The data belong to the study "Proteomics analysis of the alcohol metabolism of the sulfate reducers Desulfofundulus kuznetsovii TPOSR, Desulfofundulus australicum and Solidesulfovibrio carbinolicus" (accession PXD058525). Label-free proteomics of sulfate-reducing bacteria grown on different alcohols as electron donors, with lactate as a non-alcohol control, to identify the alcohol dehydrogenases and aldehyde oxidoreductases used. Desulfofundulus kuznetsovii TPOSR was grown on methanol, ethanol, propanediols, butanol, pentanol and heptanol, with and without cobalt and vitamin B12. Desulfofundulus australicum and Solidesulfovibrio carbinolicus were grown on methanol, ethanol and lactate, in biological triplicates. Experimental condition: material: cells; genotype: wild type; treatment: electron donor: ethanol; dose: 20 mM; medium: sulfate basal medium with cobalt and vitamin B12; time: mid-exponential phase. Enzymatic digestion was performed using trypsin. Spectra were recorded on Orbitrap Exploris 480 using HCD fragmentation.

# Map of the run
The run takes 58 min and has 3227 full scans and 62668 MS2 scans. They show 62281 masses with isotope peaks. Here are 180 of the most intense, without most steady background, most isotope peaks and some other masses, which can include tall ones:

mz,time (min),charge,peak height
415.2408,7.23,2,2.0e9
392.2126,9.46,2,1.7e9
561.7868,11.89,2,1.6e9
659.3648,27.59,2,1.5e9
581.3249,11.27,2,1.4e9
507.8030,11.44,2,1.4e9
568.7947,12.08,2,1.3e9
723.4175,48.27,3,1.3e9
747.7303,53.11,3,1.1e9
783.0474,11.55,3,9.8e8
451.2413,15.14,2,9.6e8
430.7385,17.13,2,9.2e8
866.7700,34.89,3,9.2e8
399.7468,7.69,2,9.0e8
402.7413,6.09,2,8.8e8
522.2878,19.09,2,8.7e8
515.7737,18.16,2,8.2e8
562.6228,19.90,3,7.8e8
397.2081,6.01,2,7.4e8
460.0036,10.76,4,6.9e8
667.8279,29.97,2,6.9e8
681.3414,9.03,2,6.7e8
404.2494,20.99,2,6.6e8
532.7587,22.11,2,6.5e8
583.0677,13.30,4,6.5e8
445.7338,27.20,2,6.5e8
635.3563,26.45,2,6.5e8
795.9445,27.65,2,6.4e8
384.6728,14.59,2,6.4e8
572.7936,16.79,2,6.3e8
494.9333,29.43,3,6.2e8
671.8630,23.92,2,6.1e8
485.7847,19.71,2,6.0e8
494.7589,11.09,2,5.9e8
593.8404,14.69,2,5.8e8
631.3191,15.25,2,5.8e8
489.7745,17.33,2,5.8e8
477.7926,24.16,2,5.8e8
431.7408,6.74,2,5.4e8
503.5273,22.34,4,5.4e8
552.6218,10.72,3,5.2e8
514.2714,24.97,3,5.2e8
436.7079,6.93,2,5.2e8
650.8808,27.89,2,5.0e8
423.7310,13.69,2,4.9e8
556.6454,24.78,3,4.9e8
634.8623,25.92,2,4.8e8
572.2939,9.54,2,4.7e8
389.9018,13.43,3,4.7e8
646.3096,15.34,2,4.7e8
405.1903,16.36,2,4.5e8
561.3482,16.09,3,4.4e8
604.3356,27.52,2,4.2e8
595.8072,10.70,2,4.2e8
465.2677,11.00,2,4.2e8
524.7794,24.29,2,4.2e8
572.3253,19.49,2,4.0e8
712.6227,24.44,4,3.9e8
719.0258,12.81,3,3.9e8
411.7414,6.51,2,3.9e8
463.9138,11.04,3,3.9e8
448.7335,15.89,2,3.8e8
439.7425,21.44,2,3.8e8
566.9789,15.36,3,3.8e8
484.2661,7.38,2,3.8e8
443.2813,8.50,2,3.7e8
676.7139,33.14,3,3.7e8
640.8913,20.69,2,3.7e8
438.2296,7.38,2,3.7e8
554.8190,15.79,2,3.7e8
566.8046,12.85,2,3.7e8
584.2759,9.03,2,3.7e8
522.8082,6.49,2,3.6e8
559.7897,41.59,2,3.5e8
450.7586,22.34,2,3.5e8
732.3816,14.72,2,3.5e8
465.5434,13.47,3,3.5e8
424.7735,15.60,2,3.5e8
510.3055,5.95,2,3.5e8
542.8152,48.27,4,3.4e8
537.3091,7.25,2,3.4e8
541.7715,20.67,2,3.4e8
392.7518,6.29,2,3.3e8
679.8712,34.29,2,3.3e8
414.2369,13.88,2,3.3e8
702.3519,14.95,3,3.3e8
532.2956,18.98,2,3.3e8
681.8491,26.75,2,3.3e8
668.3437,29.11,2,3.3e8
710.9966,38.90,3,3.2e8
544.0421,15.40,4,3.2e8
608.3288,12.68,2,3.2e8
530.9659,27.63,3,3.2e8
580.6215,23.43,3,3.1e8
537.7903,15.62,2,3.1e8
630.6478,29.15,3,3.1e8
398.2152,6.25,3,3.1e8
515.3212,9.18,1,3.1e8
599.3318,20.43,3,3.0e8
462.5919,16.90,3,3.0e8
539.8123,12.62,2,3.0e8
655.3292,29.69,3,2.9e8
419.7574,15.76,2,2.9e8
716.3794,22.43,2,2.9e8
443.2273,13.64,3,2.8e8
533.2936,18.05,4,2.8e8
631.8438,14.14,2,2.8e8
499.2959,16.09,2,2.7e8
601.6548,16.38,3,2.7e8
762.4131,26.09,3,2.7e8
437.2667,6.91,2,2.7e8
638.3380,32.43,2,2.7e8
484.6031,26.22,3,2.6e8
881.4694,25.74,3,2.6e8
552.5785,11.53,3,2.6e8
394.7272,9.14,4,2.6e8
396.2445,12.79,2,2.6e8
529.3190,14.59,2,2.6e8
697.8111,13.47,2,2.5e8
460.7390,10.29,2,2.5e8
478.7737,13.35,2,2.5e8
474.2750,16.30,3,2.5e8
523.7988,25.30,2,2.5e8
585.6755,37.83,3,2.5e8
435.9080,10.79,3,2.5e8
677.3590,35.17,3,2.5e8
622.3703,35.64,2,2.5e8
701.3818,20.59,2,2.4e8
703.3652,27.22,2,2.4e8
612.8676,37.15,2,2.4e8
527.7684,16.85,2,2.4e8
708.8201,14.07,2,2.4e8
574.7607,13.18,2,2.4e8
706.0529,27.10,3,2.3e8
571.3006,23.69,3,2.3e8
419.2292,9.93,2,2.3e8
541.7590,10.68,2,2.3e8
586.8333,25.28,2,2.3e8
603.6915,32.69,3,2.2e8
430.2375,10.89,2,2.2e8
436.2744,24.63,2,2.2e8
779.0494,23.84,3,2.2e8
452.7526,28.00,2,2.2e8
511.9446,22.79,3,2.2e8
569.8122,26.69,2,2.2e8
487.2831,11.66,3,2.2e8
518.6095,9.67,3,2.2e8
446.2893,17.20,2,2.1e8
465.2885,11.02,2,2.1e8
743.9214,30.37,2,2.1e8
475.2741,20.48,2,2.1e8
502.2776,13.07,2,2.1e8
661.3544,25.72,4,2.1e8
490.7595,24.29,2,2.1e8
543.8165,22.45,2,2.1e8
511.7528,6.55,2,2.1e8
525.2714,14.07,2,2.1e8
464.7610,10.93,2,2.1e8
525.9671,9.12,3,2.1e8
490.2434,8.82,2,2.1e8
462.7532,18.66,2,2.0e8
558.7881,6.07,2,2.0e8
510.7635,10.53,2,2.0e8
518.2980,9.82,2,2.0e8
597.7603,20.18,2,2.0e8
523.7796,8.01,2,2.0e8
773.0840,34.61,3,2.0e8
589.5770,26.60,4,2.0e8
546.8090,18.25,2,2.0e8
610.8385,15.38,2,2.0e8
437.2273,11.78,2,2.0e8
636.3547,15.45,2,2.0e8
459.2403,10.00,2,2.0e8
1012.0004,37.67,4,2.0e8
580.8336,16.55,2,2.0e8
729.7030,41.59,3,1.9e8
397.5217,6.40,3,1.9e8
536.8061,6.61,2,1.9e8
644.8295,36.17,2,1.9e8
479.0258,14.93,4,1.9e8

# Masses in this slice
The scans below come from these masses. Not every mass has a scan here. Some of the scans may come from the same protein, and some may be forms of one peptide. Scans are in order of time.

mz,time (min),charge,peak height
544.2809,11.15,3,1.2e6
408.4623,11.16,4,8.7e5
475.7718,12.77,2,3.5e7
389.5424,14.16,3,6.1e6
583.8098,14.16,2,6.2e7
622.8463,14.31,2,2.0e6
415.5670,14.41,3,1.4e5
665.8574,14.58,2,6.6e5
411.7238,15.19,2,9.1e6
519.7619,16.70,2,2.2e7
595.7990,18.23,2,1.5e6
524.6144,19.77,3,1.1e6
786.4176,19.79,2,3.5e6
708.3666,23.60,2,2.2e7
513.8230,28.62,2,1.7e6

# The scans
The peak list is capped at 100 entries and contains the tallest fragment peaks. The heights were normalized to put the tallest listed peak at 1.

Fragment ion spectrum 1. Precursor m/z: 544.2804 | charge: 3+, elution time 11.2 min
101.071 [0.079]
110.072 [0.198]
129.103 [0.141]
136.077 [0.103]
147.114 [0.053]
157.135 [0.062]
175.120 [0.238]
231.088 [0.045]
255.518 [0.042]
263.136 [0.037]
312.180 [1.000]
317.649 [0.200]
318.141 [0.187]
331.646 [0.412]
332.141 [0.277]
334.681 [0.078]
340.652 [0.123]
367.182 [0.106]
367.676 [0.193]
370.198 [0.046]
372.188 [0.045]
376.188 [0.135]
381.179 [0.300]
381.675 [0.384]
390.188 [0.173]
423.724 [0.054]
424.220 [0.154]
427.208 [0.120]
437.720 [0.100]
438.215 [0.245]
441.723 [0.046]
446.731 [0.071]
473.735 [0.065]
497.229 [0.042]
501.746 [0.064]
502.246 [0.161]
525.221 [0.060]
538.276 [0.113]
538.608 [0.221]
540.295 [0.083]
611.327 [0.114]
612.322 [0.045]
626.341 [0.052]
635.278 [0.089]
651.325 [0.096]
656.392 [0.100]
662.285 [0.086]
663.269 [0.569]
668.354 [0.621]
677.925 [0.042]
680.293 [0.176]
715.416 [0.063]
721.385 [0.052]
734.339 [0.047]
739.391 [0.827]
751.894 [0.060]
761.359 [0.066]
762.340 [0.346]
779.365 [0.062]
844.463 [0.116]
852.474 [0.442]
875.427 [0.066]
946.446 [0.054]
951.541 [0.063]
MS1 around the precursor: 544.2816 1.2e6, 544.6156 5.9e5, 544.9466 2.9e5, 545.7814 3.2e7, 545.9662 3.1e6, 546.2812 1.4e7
Ions assigned: 175.120: y1 +R | 312.180: y2 +H | 427.208: y3 +D | 540.295: y4 +I | 611.327: y5 +A | 668.354: y6 +G | 334.681: y6++ | 739.391: y7 +A | 370.198: y7++ | 852.474: y8 +L | 951.541: y9 +V | 626.341: y11++ +YH | 751.894: y14++ +GGH | 680.293: b6 | 340.652: b6++ | 779.365: b7 +V | 390.188: b7++ | 446.731: b8++ +L | 651.325: y6-NH3 | 721.385: y7-H2O | 525.221: b5-H2O | 662.285: b6-H2O | 663.269: b6-NH3 | 331.646: b6-H2O++ | 332.141: b6-NH3++ | 761.359: b7-H2O | 762.340: b7-NH3 | 381.179: b7-H2O++ | 381.675: b7-NH3++ | 875.427: b8-NH3 | 437.720: b8-H2O++ | 438.215: b8-NH3++ | 946.446: b9-NH3 | 473.735: b9-NH3++ | 501.746: b10-H2O++ | 502.246: b10-NH3++ | 101.071: a1 | 538.276: precursor-H2O+++ | 538.608: precursor-NH3+++ | 110.072: H immonium | 136.077: Y immonium
Best match: QGGHYHVLAGAIDHR
Certainty: 99%

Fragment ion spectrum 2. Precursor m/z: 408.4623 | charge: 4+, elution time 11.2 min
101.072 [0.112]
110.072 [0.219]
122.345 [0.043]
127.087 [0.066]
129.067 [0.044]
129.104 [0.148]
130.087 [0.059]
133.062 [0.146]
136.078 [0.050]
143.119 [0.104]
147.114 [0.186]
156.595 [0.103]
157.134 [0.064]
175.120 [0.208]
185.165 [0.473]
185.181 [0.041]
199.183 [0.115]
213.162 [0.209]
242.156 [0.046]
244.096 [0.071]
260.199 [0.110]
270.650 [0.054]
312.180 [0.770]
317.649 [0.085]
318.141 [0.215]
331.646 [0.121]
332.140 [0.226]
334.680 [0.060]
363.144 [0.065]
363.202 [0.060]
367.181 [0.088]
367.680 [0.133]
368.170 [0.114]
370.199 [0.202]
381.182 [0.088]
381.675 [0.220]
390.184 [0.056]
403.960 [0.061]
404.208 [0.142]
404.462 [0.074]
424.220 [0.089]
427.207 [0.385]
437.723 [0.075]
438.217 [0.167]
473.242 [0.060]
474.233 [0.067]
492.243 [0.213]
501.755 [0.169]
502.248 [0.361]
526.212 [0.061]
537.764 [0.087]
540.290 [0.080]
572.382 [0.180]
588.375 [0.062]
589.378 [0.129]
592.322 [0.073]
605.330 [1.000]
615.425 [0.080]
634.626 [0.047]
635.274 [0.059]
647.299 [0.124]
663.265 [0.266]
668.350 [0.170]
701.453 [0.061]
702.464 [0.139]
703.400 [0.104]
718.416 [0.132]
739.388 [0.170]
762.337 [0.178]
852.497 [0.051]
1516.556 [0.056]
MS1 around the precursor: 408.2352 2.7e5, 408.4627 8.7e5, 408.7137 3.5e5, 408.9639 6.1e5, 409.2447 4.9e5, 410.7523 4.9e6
The same neutral mass as scan 1, in a different charge state and at about the same time. Shared peaks include scan 1's y1, y2, y3, y4, y6, y6++, y7 and y7++.
Ions assigned: 175.120: y1 +R | 312.180: y2 +H | 156.595: y2++ | 427.207: y3 +D | 540.290: y4 +I | 270.650: y4++ | 668.350: y6 +GA | 334.680: y6++ | 739.388: y7 +A | 370.199: y7++ | 390.184: b7++ | 363.144: b4-NH3 | 526.212: b5-NH3 | 663.265: b6-NH3 | 331.646: b6-H2O++ | 332.140: b6-NH3++ | 762.337: b7-NH3 | 381.182: b7-H2O++ | 381.675: b7-NH3++ | 437.723: b8-H2O++ | 438.217: b8-NH3++ | 473.242: b9-H2O++ | 501.755: b10-H2O++ | 502.248: b10-NH3++ | 537.764: b11-NH3++ | 101.072: a1 | 403.960: precursor-H2O++++ | 404.208: precursor-NH3++++ | 129.067: internal AG | 185.165: internal VL-CO | 213.162: internal VL | 110.072: H immonium | 136.078: Y immonium | 404.462: precursor-NH3++++ 13C
Best match: QGGHYHVLAGAIDHR
Certainty: 99%

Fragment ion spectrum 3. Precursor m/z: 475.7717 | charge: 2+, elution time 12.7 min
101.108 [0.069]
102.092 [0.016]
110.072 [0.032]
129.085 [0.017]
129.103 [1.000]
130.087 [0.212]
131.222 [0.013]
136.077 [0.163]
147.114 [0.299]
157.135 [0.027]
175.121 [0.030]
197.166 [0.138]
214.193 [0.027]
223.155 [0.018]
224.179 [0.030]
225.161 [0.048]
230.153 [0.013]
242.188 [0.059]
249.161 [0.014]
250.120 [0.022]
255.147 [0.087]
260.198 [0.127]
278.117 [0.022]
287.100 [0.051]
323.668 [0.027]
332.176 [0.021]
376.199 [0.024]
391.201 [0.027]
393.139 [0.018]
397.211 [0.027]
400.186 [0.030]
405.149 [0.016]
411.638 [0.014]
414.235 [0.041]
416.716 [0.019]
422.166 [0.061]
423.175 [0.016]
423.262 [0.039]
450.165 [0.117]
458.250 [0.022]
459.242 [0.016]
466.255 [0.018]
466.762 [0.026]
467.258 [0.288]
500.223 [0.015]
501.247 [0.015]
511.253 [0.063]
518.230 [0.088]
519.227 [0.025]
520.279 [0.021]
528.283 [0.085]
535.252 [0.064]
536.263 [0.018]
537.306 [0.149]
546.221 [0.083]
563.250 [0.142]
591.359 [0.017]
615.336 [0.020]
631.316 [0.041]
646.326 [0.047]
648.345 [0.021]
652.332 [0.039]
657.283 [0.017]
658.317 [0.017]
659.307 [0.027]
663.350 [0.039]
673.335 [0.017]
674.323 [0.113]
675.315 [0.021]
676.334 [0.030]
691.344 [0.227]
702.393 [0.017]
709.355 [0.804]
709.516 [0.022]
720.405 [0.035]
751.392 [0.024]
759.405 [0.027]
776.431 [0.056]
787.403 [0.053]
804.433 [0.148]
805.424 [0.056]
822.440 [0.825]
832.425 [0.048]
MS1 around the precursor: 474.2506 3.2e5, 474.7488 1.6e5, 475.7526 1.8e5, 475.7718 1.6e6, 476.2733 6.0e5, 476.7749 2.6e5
Ions assigned: 147.114: y1 +K | 260.198: y2 +L | 423.262: y3 +Y | 537.306: y4 +N | 652.332: y5 +D | 709.355: y6 +G | 822.440: y7 +L | 242.188: b2 +KL | 414.235: b4 +GD | 528.283: b5 +N | 691.344: b6 +Y | 804.433: b7 +L | 129.103: y1-H2O | 130.087: y1-NH3 | 520.279: y4-NH3 | 224.179: b2-H2O | 225.161: b2-NH3 | 397.211: b4-NH3 | 511.253: b5-NH3 | 673.335: b6-H2O | 674.323: b6-NH3 | 787.403: b7-NH3 | 101.108: a1 | 214.193: a2 | 663.350: a6 | 776.431: a7 | 466.762: precursor-H2O++ | 467.258: precursor-NH3++ | 250.120: internal NY-CO | 278.117: internal NY | 287.100: internal GDN | 391.201: internal NYL | 400.186: internal LGDN | 450.165: internal GDNY | 136.077: Y immonium
Best match: KLGDNYLK
Certainty: 99%

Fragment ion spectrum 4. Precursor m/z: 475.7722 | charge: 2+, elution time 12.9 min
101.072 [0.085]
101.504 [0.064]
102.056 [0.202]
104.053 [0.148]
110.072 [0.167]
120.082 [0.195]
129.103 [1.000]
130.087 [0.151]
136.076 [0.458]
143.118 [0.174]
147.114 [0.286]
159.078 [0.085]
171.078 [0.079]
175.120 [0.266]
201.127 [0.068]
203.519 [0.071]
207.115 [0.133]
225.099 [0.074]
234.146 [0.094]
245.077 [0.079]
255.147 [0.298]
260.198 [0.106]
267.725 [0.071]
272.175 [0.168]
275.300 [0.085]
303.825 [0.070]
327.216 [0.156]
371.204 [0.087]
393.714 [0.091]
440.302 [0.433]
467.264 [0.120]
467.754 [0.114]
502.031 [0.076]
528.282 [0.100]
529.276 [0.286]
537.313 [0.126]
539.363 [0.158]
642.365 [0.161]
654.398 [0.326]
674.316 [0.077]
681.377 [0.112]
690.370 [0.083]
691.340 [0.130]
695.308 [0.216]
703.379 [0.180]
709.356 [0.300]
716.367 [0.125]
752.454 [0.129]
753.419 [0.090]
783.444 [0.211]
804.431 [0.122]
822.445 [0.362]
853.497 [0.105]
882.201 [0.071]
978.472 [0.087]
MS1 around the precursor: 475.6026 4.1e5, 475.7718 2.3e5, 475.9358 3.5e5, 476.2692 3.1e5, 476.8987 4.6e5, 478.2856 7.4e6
Same precursor as scan 3 and at about the same time. The peaks in common include that scan's b5, b6, b7, y1, y2, y4, y6 and y7.
Ions assigned: 147.114: y1 +K | 260.198: y2 +L | 537.313: y4 +NY | 709.356: y6 +GD | 822.445: y7 +L | 528.282: b5 | 691.340: b6 +Y | 804.431: b7 +L | 129.103: y1-H2O | 130.087: y1-NH3 | 674.316: b6-NH3 | 393.714: b7-H2O++ | 467.264: precursor-NH3++ | 136.076: Y immonium
Best match: KLGDNYLK
Certainty: 99%

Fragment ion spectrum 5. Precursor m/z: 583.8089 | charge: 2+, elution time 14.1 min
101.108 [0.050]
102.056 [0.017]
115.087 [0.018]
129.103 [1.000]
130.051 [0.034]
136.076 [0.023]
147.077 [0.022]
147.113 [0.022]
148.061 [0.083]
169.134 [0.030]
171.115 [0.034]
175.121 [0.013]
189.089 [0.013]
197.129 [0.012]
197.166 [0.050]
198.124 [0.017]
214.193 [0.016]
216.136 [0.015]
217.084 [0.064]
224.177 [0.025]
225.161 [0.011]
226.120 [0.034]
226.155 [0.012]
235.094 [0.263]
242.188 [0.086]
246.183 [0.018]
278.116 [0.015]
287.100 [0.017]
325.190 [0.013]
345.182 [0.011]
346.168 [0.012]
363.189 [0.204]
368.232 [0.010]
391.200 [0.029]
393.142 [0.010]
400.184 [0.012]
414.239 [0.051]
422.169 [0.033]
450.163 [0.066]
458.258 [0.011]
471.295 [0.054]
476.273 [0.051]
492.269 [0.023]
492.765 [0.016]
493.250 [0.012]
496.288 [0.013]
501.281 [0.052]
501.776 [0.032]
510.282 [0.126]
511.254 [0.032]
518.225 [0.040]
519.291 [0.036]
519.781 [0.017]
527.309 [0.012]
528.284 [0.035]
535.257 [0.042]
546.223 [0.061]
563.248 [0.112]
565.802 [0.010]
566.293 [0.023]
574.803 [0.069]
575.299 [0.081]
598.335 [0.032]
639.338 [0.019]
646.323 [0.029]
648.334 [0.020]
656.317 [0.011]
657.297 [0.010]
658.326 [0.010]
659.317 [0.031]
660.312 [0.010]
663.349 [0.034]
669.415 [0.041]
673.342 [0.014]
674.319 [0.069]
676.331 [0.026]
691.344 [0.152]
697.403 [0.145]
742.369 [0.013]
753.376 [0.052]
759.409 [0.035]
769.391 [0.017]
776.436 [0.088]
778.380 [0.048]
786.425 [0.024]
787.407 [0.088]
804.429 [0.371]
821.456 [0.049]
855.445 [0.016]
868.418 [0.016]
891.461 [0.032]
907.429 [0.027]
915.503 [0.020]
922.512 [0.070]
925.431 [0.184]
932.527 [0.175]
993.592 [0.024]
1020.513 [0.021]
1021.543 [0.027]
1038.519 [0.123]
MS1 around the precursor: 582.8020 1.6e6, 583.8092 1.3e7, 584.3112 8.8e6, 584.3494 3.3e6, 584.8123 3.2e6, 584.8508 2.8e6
Against scan 4, the neutral mass is about 216.07 Da heavier. Shared peaks include scan 4's b5, b6 and b7. Shifted by that mass: that scan's y1 to 363.189 (y3 here), y2 to 476.273 (y4 here), y4 to 753.376 (y6 here), y6 to 925.431 (y8 here), y7 to 1038.519 (y9 here).
Ions assigned: 148.061: y1 +E | 235.094: y2 +S | 363.189: y3 +K | 476.273: y4 +L | 639.338: y5 +Y | 753.376: y6 +N | 868.418: y7 +D | 925.431: y8 +G | 1038.519: y9 +L | 242.188: b2 +KL | 414.239: b4 +GD | 528.284: b5 +N | 691.344: b6 +Y | 804.429: b7 +L | 932.527: b8 +K | 510.282: b9++ +S | 130.051: y1-H2O | 217.084: y2-H2O | 345.182: y3-H2O | 907.429: y8-H2O | 1020.513: y9-H2O | 224.177: b2-H2O | 225.161: b2-NH3 | 511.254: b5-NH3 | 674.319: b6-NH3 | 786.425: b7-H2O | 787.407: b7-NH3 | 915.503: b8-NH3 | 501.281: b9-H2O++ | 101.108: a1 | 214.193: a2 | 663.349: a6 | 776.436: a7 | 574.803: precursor-H2O++ | 575.299: precursor-NH3++ | 171.115: internal LG | 198.124: internal KS-H2O | 216.136: internal KS | 278.116: internal NY | 287.100: internal GDN | 391.200: internal NYL | 393.142: internal DNY | 400.184: internal LGDN | 450.163: internal GDNY | 102.056: E immonium | 136.076: Y immonium
Best match: KLGDNYLKSE
Certainty: 99%

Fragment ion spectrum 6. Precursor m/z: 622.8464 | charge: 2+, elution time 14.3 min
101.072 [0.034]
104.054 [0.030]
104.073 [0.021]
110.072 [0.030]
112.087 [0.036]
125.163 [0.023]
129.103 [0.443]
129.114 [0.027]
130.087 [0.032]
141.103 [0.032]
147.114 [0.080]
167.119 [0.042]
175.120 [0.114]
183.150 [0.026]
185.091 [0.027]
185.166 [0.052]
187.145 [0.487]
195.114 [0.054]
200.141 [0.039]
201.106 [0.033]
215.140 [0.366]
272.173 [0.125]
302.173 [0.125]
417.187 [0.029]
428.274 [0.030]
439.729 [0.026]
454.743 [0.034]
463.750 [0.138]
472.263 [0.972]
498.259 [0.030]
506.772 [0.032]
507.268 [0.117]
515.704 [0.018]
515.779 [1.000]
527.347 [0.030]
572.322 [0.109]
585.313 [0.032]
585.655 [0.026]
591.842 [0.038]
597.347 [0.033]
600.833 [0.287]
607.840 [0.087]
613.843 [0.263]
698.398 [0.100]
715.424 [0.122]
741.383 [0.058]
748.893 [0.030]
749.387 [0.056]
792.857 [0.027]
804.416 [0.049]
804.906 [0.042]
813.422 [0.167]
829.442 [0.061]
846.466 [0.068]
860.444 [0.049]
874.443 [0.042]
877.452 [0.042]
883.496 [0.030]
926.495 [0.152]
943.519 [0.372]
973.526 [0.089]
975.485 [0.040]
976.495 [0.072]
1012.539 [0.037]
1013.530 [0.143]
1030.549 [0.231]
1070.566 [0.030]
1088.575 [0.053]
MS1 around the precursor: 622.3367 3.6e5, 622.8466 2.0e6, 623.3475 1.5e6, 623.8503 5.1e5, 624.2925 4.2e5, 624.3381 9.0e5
Ions assigned: 175.120: y1 +R | 272.173: y2 +P | 428.274: y3 +R | 527.347: y4 +V | 715.424: y6 +TS | 846.466: y7 +M | 943.519: y8 +P | 472.263: y8++ | 1030.549: y9 +S | 515.779: y9++ | 572.322: y10++ +L | 215.140: b2 +TL | 302.173: b3 +S | 973.526: b9 | 1070.566: b10 +P | 597.347: y5-NH3 | 698.398: y6-NH3 | 829.442: y7-NH3 | 926.495: y8-NH3 | 463.750: y8-NH3++ | 1012.539: y9-H2O | 1013.530: y9-NH3 | 506.772: y9-H2O++ | 507.268: y9-NH3++ | 187.145: a2 | 613.843: precursor-H2O++ | 185.091: internal SP | 104.054: M immonium | 112.087: R-NH3 immonium | 129.114: R immonium
Best match: TLSPMTSVRPR
Certainty: 99%

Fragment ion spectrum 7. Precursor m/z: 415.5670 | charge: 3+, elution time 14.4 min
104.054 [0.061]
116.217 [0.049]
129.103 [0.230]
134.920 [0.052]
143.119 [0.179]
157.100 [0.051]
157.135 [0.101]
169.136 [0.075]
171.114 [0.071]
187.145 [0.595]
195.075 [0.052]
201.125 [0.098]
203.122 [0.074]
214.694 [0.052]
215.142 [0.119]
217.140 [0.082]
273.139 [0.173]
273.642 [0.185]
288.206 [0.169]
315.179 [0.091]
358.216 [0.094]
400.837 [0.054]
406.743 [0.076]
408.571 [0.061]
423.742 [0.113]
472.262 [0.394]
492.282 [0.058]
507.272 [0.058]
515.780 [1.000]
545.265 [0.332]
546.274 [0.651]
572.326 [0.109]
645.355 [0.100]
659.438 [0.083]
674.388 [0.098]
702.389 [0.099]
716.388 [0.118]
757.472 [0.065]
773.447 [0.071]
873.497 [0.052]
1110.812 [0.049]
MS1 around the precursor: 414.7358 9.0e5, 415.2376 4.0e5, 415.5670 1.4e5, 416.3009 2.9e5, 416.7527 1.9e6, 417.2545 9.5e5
Same neutral mass as scan 6, at another charge and at about the same time. The peaks in common include scan 6's b2, y8++, y9++ and y10++.
Ions assigned: 358.216: y6++ | 423.742: y7++ +M | 472.262: y8++ +P | 315.179: y8+++ | 515.780: y9++ +S | 572.326: y10++ +L | 215.142: b2 +TL | 507.272: y9-NH3++ | 187.145: a2 | 201.125: internal LS | 104.054: M immonium
Best match: TLSPMTSVRPR
Certainty: 99%

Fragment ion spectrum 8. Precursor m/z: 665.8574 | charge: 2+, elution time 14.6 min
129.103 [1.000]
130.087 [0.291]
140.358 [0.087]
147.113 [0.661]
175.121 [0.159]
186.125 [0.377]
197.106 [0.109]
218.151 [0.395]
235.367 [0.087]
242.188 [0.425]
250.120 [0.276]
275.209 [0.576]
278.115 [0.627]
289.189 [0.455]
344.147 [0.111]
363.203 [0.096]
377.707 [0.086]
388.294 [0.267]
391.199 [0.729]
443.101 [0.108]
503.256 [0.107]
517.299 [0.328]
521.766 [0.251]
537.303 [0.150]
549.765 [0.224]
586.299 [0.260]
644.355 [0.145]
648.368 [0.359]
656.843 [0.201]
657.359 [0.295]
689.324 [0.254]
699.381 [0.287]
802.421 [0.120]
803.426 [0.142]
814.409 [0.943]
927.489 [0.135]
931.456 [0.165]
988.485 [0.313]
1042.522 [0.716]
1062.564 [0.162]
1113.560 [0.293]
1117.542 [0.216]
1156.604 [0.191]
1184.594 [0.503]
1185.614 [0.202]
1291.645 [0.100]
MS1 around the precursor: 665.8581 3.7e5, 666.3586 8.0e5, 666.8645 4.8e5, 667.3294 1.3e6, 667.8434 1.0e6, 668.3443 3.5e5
Ions assigned: 147.113: y1 +K | 218.151: y2 +A | 289.189: y3 +A | 517.299: y5 +LD | 586.299: b6 | 699.381: b7 +I | 814.409: b8 +D | 927.489: b9 +L | 1042.522: b10 +D | 521.766: b10++ | 1113.560: b11 +A | 1184.594: b12 +A | 129.103: y1-H2O | 130.087: y1-NH3 | 197.106: b2-NH3 | 1156.604: a12 | 656.843: precursor-H2O++ | 344.147: internal DLD
Best match: GRETAAIDLDAAK
Certainty: 99%

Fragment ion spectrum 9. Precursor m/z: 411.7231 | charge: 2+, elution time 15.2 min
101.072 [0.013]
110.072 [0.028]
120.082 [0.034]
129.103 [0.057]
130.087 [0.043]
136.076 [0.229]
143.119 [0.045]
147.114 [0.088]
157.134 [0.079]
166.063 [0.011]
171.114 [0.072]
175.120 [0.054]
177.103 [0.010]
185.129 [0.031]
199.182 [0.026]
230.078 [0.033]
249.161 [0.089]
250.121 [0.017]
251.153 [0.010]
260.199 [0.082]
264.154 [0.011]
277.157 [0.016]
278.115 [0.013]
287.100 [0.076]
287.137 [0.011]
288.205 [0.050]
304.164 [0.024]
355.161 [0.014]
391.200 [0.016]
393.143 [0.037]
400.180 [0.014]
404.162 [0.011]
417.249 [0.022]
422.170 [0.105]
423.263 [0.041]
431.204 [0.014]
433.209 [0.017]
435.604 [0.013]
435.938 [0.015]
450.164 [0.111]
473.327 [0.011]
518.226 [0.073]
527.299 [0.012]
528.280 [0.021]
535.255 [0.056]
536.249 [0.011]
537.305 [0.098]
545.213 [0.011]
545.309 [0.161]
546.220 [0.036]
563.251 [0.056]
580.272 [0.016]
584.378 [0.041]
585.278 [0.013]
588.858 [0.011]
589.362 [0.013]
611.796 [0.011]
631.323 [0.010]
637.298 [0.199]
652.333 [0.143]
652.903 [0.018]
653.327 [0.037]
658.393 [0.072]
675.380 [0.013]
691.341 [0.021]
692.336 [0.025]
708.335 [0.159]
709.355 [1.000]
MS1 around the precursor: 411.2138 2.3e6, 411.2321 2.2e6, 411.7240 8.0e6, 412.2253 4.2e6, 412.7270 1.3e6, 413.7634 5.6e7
Relative to scan 3, this peptide measures about 128.10 Da lighter. Recurring here: scan 3's y1, y2, y3, y4, y5 and y6. Moved by the same mass: that scan's b5 to 400.180 (b4 here), b6 to 563.251 (b5 here).
Ions assigned: 147.114: y1 +K | 260.199: y2 +L | 423.263: y3 +Y | 537.305: y4 +N | 652.333: y5 +D | 709.355: y6 +G | 171.114: b2 +LG | 400.180: b4 +DN | 563.251: b5 +Y | 129.103: y1-H2O | 130.087: y1-NH3 | 691.341: y6-H2O | 546.220: b5-NH3 | 143.119: a2 | 535.255: a5 | 230.078: internal DN | 249.161: internal YL-CO | 250.121: internal NY-CO | 277.157: internal YL | 278.115: internal NY | 287.100: internal GDN | 391.200: internal NYL | 393.143: internal DNY | 450.164: internal GDNY | 136.076: Y immonium
Best match: LGDNYLK
Certainty: 99%

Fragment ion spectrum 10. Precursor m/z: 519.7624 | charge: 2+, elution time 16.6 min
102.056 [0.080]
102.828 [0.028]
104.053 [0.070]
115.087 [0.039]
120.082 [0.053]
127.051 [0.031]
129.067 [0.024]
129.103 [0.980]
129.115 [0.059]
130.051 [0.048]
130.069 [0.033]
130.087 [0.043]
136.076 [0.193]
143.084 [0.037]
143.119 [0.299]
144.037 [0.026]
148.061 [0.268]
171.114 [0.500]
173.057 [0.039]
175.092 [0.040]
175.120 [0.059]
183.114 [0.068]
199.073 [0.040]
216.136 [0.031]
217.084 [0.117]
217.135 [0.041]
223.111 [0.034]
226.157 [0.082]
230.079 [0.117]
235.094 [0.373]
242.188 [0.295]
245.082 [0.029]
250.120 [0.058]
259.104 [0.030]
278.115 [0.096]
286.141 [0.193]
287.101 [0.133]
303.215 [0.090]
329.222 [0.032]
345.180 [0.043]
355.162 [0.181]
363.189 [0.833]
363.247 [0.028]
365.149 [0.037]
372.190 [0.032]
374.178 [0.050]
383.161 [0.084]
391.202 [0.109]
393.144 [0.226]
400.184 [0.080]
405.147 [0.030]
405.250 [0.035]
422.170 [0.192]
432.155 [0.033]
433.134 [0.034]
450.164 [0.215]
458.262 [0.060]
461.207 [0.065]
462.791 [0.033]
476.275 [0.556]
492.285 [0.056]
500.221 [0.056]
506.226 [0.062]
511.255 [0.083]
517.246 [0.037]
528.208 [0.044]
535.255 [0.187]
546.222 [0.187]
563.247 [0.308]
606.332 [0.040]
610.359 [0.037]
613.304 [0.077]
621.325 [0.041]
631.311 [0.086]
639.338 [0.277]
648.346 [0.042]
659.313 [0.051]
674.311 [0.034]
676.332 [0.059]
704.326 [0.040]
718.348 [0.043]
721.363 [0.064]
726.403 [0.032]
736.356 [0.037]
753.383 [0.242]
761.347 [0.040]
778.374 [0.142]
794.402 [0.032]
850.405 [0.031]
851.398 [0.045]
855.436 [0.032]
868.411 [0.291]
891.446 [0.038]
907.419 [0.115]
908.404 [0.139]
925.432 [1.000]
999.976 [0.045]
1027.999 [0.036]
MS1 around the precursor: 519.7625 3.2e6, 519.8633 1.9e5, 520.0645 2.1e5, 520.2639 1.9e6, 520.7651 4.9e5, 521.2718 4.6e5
Relative to scan 5, this peptide measures about 128.09 Da lighter. The peaks in common include scan 5's y1, y2, y3, y4, y5, y6, y7 and y8. Shifted by that mass: that scan's b4 to 286.141 (b3 here), b5 to 400.184 (b4 here), b6 to 563.247 (b5 here), b7 to 676.332 (b6 here).
Ions assigned: 148.061: y1 +E | 235.094: y2 +S | 363.189: y3 +K | 476.275: y4 +L | 639.338: y5 +Y | 753.383: y6 +N | 868.411: y7 +D | 925.432: y8 +G | 171.114: b2 +LG | 286.141: b3 +D | 400.184: b4 +N | 563.247: b5 +Y | 676.332: b6 +L | 130.051: y1-H2O | 217.084: y2-H2O | 345.180: y3-H2O | 458.262: y4-H2O | 621.325: y5-H2O | 736.356: y6-NH3 | 850.405: y7-H2O | 907.419: y8-H2O | 908.404: y8-NH3 | 383.161: b4-NH3 | 546.222: b5-NH3 | 659.313: b6-NH3 | 143.119: a2 | 372.190: a4 | 535.255: a5 | 173.057: internal GD | 216.136: internal KS | 230.079: internal DN | 242.188: internal LK | 250.120: internal NY-CO | 278.115: internal NY | 287.101: internal GDN | 329.222: internal LKS | 391.202: internal NYL | 393.144: internal DNY | 405.250: internal YLK | 450.164: internal GDNY | 492.285: internal YLKS | 506.226: internal DNYL | 102.056: E immonium | 136.076: Y immonium
Best match: LGDNYLKSE
Certainty: 99%

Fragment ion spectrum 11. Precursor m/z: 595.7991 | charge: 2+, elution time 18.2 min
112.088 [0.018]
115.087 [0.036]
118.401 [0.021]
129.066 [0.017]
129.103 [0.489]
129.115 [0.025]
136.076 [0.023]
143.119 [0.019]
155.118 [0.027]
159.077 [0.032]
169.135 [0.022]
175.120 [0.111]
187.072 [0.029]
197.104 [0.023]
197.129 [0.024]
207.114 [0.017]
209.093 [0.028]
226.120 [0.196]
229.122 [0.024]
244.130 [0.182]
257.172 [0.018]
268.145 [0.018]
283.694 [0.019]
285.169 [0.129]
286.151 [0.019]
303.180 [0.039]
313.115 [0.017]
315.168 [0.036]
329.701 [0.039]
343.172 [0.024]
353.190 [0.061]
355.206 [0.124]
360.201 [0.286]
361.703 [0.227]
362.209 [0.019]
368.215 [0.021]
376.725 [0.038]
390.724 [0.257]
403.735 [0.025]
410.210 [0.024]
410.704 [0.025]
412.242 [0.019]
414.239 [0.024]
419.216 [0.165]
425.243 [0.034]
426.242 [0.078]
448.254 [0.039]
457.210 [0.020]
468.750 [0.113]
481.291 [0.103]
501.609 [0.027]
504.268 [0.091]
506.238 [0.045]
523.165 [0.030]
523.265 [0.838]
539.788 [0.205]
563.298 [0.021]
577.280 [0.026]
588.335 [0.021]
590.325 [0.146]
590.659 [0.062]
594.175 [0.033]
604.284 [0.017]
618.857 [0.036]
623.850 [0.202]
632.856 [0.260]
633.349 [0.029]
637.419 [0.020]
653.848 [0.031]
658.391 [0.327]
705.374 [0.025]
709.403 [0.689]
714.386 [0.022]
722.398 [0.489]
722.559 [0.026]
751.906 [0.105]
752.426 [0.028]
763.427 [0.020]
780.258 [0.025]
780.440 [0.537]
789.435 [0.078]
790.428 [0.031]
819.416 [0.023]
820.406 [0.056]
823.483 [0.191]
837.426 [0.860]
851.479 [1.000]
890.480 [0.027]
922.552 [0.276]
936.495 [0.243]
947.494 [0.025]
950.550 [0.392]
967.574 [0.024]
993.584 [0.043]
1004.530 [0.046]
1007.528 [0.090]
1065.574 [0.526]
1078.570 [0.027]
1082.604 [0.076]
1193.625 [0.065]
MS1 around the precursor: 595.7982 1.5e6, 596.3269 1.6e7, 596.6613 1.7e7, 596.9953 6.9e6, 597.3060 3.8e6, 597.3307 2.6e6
Ions assigned: 175.120: y1 +R | 448.254: y4 +SVS | 658.391: y6 +PL | 329.701: y6++ | 789.435: y7 +M | 890.480: y8 +T | 947.494: y9 +G | 1004.530: y10 +G | 187.072: b2 +AD | 159.077: a2 | 112.088: R-NH3 immonium | 129.115: R immonium
Best match: ADGGTMPLSVSR
Certainty: 90%
Likely interfering peptide: AGRPVLDAAVDKAYGGAR/3 at m/z 596.33, with 129.066: b2 | 285.169: b3 | 303.180: y3 | 360.201: y4 | 481.291: b5 | 523.265: y5 | 709.403: b7 | 722.398: y7 | 780.440: b8 | 837.426: y8 | 851.479: b9 | 936.495: y9 | 950.550: b10 | 1007.528: y10 | 1065.574: b11 | 1078.570: y11

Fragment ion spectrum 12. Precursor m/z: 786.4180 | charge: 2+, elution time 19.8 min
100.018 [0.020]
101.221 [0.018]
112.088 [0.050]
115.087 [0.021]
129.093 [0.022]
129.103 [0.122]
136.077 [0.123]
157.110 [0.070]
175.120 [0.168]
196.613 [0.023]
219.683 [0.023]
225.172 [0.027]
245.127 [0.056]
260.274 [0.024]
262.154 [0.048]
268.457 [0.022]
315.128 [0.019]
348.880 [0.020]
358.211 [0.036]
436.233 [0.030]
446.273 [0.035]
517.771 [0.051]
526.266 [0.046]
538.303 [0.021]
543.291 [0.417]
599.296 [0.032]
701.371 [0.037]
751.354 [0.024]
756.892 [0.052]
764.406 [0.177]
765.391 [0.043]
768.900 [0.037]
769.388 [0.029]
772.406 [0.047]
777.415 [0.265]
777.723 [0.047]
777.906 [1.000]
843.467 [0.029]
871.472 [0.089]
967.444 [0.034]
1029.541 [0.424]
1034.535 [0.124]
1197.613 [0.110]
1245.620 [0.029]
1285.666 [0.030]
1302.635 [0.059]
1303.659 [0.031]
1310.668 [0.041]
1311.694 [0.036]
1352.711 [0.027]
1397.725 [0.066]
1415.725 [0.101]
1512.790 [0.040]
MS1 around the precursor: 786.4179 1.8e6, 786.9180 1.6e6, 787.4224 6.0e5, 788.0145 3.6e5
Ions assigned: 175.120: y1 +R | 262.154: y2 +S | 538.303: y4 +YI | 701.371: y5 +Y | 1029.541: y8 +TQV | 1245.620: y10 +TD | 1302.635: y11 +G | 1415.725: y12 +L | 543.291: b5 | 772.406: b7 +TQ | 871.472: b8 +V | 436.233: b8++ | 1034.535: b9 +Y | 517.771: b9++ | 1197.613: b10 +Y | 599.296: b10++ | 1310.668: b11 +I | 1397.725: b12 +S | 157.110: y1-H2O | 245.127: y2-NH3 | 358.211: y3-NH3 | 526.266: b5-NH3 | 777.415: precursor-H2O++ | 777.906: precursor-NH3++ | 112.088: R-NH3 immonium | 136.077: Y immonium
Best match: RLGTDTQVYYISR
Certainty: 99%

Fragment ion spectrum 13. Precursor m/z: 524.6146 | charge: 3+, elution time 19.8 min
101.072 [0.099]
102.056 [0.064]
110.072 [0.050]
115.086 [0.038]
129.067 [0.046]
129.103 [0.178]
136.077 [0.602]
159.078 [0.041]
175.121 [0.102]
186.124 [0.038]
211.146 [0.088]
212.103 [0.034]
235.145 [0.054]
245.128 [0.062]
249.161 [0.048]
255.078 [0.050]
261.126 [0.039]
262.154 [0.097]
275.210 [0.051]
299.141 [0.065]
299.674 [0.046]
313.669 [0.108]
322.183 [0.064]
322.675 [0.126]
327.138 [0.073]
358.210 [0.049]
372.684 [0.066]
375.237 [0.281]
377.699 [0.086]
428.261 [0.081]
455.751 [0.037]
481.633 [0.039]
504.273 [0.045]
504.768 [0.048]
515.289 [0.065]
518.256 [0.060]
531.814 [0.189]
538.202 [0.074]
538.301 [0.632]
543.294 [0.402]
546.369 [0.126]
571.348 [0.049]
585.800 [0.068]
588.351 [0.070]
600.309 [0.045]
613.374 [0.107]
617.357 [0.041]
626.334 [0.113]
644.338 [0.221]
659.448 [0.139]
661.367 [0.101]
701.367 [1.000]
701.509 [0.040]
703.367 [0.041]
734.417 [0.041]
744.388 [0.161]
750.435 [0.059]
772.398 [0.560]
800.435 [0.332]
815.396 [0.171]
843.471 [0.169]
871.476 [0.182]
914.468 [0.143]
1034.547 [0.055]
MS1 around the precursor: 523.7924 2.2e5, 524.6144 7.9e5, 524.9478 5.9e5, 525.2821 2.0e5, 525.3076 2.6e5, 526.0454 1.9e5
The same neutral mass as scan 12, in a different charge state and at about the same time. Shared peaks include scan 12's b5, b7, b8, b9, y1, y2, y4 and y5.
Ions assigned: 175.121: y1 +R | 262.154: y2 +S | 375.237: y3 +I | 538.301: y4 +Y | 701.367: y5 +Y | 800.435: y6 +V | 428.261: b4 | 543.294: b5 +D | 644.338: b6 +T | 322.675: b6++ | 772.398: b7 +Q | 871.476: b8 +V | 1034.547: b9 +Y | 245.128: y2-NH3 | 358.210: y3-NH3 | 455.751: y7-H2O++ | 626.334: b6-H2O | 313.669: b6-H2O++ | 377.699: b7-H2O++ | 843.471: a8 | 159.078: internal GT | 299.141: internal YY-CO | 327.138: internal YY | 101.072: Q immonium | 136.077: Y immonium
Best match: RLGTDTQVYYISR
Certainty: 99%

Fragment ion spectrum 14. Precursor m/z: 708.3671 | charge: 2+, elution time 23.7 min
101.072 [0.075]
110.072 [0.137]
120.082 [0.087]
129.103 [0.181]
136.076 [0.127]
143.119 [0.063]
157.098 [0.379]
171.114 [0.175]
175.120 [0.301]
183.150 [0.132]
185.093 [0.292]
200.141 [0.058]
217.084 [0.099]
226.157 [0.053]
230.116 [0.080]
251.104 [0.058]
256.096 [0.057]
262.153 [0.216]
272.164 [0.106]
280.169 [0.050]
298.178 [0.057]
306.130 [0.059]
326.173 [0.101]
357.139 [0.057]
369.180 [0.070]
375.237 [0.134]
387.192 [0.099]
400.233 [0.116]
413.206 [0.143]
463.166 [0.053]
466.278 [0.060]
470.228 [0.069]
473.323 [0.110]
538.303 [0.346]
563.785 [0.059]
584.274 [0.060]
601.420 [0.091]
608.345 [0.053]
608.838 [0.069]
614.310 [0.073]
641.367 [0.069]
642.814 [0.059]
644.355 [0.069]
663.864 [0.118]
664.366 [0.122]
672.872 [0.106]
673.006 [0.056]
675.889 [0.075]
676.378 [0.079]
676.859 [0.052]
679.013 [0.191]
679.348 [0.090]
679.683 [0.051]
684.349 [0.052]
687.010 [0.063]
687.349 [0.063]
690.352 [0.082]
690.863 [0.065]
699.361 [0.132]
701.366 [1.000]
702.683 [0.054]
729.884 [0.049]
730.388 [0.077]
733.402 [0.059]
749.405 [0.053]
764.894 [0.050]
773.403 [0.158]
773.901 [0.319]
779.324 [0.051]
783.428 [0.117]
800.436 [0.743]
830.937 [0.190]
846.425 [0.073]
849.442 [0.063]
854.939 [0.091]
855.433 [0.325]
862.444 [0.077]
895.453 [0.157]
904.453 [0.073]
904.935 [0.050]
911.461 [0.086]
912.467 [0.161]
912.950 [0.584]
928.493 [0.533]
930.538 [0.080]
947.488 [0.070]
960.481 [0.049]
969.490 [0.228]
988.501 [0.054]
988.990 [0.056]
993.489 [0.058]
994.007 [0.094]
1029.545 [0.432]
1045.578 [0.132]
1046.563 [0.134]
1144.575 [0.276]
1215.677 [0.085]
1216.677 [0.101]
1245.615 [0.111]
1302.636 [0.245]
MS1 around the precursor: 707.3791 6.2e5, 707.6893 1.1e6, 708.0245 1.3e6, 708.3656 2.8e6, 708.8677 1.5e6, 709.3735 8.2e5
Compared with scan 12, this peptide measures about 156.10 Da lighter. The peaks in common include that scan's y1, y2, y4, y5, y8, y10 and y11. Shifted by that mass: scan 12's b5 to 387.192 (b4 here).
Ions assigned: 175.120: y1 +R | 262.153: y2 +S | 375.237: y3 +I | 538.303: y4 +Y | 701.366: y5 +Y | 800.436: y6 +V | 928.493: y7 +Q | 1029.545: y8 +T | 1144.575: y9 +D | 1245.615: y10 +T | 1302.636: y11 +G | 171.114: b2 +LG | 272.164: b3 +T | 387.192: b4 +D | 911.461: y7-NH3 | 563.785: y9-H2O++ | 614.310: y10-H2O++ | 642.814: y11-H2O++ | 369.180: b4-H2O | 470.228: b5-H2O | 143.119: a2 | 699.361: precursor-H2O++ | 217.084: internal TD | 230.116: internal TQ | 101.072: Q immonium | 136.076: Y immonium
Best match: LGTDTQVYYISR
Certainty: 99%
Likely interfering peptide: SPLDYSDQGLDEAEKGIKR/3 at m/z 707.69, with 185.093: b2 | 298.178: b3 | 413.206: b4 | 473.323: y4 | 601.420: y5 | 930.538: y8 | 1215.677: y11

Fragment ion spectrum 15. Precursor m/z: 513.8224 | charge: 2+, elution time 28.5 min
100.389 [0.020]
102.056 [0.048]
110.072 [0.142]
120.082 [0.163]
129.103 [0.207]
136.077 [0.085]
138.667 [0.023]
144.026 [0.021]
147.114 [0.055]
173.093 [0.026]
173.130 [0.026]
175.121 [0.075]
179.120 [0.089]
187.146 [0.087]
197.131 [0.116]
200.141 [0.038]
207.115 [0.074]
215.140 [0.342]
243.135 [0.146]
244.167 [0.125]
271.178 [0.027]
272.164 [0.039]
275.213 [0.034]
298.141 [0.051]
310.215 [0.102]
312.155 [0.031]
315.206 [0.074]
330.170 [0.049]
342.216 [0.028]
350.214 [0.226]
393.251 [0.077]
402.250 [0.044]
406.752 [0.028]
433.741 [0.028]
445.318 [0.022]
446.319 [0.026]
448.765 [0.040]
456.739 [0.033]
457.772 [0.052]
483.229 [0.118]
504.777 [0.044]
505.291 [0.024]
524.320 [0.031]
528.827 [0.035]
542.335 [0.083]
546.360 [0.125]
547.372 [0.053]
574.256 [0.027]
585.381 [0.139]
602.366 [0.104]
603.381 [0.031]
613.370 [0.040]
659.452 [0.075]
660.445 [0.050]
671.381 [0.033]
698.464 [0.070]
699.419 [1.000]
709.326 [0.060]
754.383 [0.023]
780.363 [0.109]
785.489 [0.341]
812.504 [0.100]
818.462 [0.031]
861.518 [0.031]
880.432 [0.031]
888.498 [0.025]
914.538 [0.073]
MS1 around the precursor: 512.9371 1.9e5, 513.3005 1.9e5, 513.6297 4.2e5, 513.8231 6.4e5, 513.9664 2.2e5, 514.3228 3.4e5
Ions assigned: 175.121: y1 +R | 402.250: y4 +GVA | 602.366: y6 +SL | 699.419: y7 +P | 350.214: y7++ | 812.504: y8 +I | 406.752: y8++ | 215.140: b2 +LT | 448.765: y9-NH3++ | 197.131: b2-H2O | 310.215: b3-H2O | 187.146: a2
Best match: LTIPSLGVAR
Certainty: 99%

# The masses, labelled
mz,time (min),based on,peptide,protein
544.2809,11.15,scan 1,QGGHYHVLAGAIDHR,Hydantoinase (A0A4V0YRC7)
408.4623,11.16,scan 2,QGGHYHVLAGAIDHR,Hydantoinase (A0A4V0YRC7)
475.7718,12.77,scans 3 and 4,KLGDNYLK,Molybdopterin oxidoreductase (A0A4P6HPV8)
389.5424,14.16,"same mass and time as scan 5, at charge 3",KLGDNYLKSE,Molybdopterin oxidoreductase (A0A4P6HPV8)
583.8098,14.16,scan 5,KLGDNYLKSE,Molybdopterin oxidoreductase (A0A4P6HPV8)
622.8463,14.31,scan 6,TLSPMTSVRPR,Molybdopterin oxidoreductase (A0A4P6HPV8)
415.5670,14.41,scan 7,TLSPMTSVRPR,Molybdopterin oxidoreductase (A0A4P6HPV8)
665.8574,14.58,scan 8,GRETAAIDLDAAK,Hydantoinase (A0A4V0YRC7)
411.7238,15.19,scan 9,LGDNYLK,Molybdopterin oxidoreductase (A0A4P6HPV8)
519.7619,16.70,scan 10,LGDNYLKSE,Molybdopterin oxidoreductase (A0A4P6HPV8)
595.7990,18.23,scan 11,ADGGTMPLSVSR,Hydantoinase (A0A4V0YRC7)
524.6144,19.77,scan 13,RLGTDTQVYYISR,Molybdopterin oxidoreductase (A0A4P6HPV8)
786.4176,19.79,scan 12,RLGTDTQVYYISR,Molybdopterin oxidoreductase (A0A4P6HPV8)
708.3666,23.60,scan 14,LGTDTQVYYISR,Molybdopterin oxidoreductase (A0A4P6HPV8)
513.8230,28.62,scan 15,LTIPSLGVAR,Hydantoinase (A0A4V0YRC7)

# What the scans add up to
- Scans 1, 2, 8, 11 and 15: 4 peptides of Hydantoinase (C3Y92_19700, A0A4V0YRC7, Solidesulfovibrio carbinolicus). These scans cover residues 94-121, 217-228 and 472-481 of its 559 residues.
- Scans 3, 4, 5, 6, 7, 9, 10, 12, 13 and 14: 7 peptides of Molybdopterin oxidoreductase (C3Y92_08230, A0A4P6HPV8, Solidesulfovibrio carbinolicus). These scans cover residues 140-150, 225-237 and 243-252 of its 252 residues.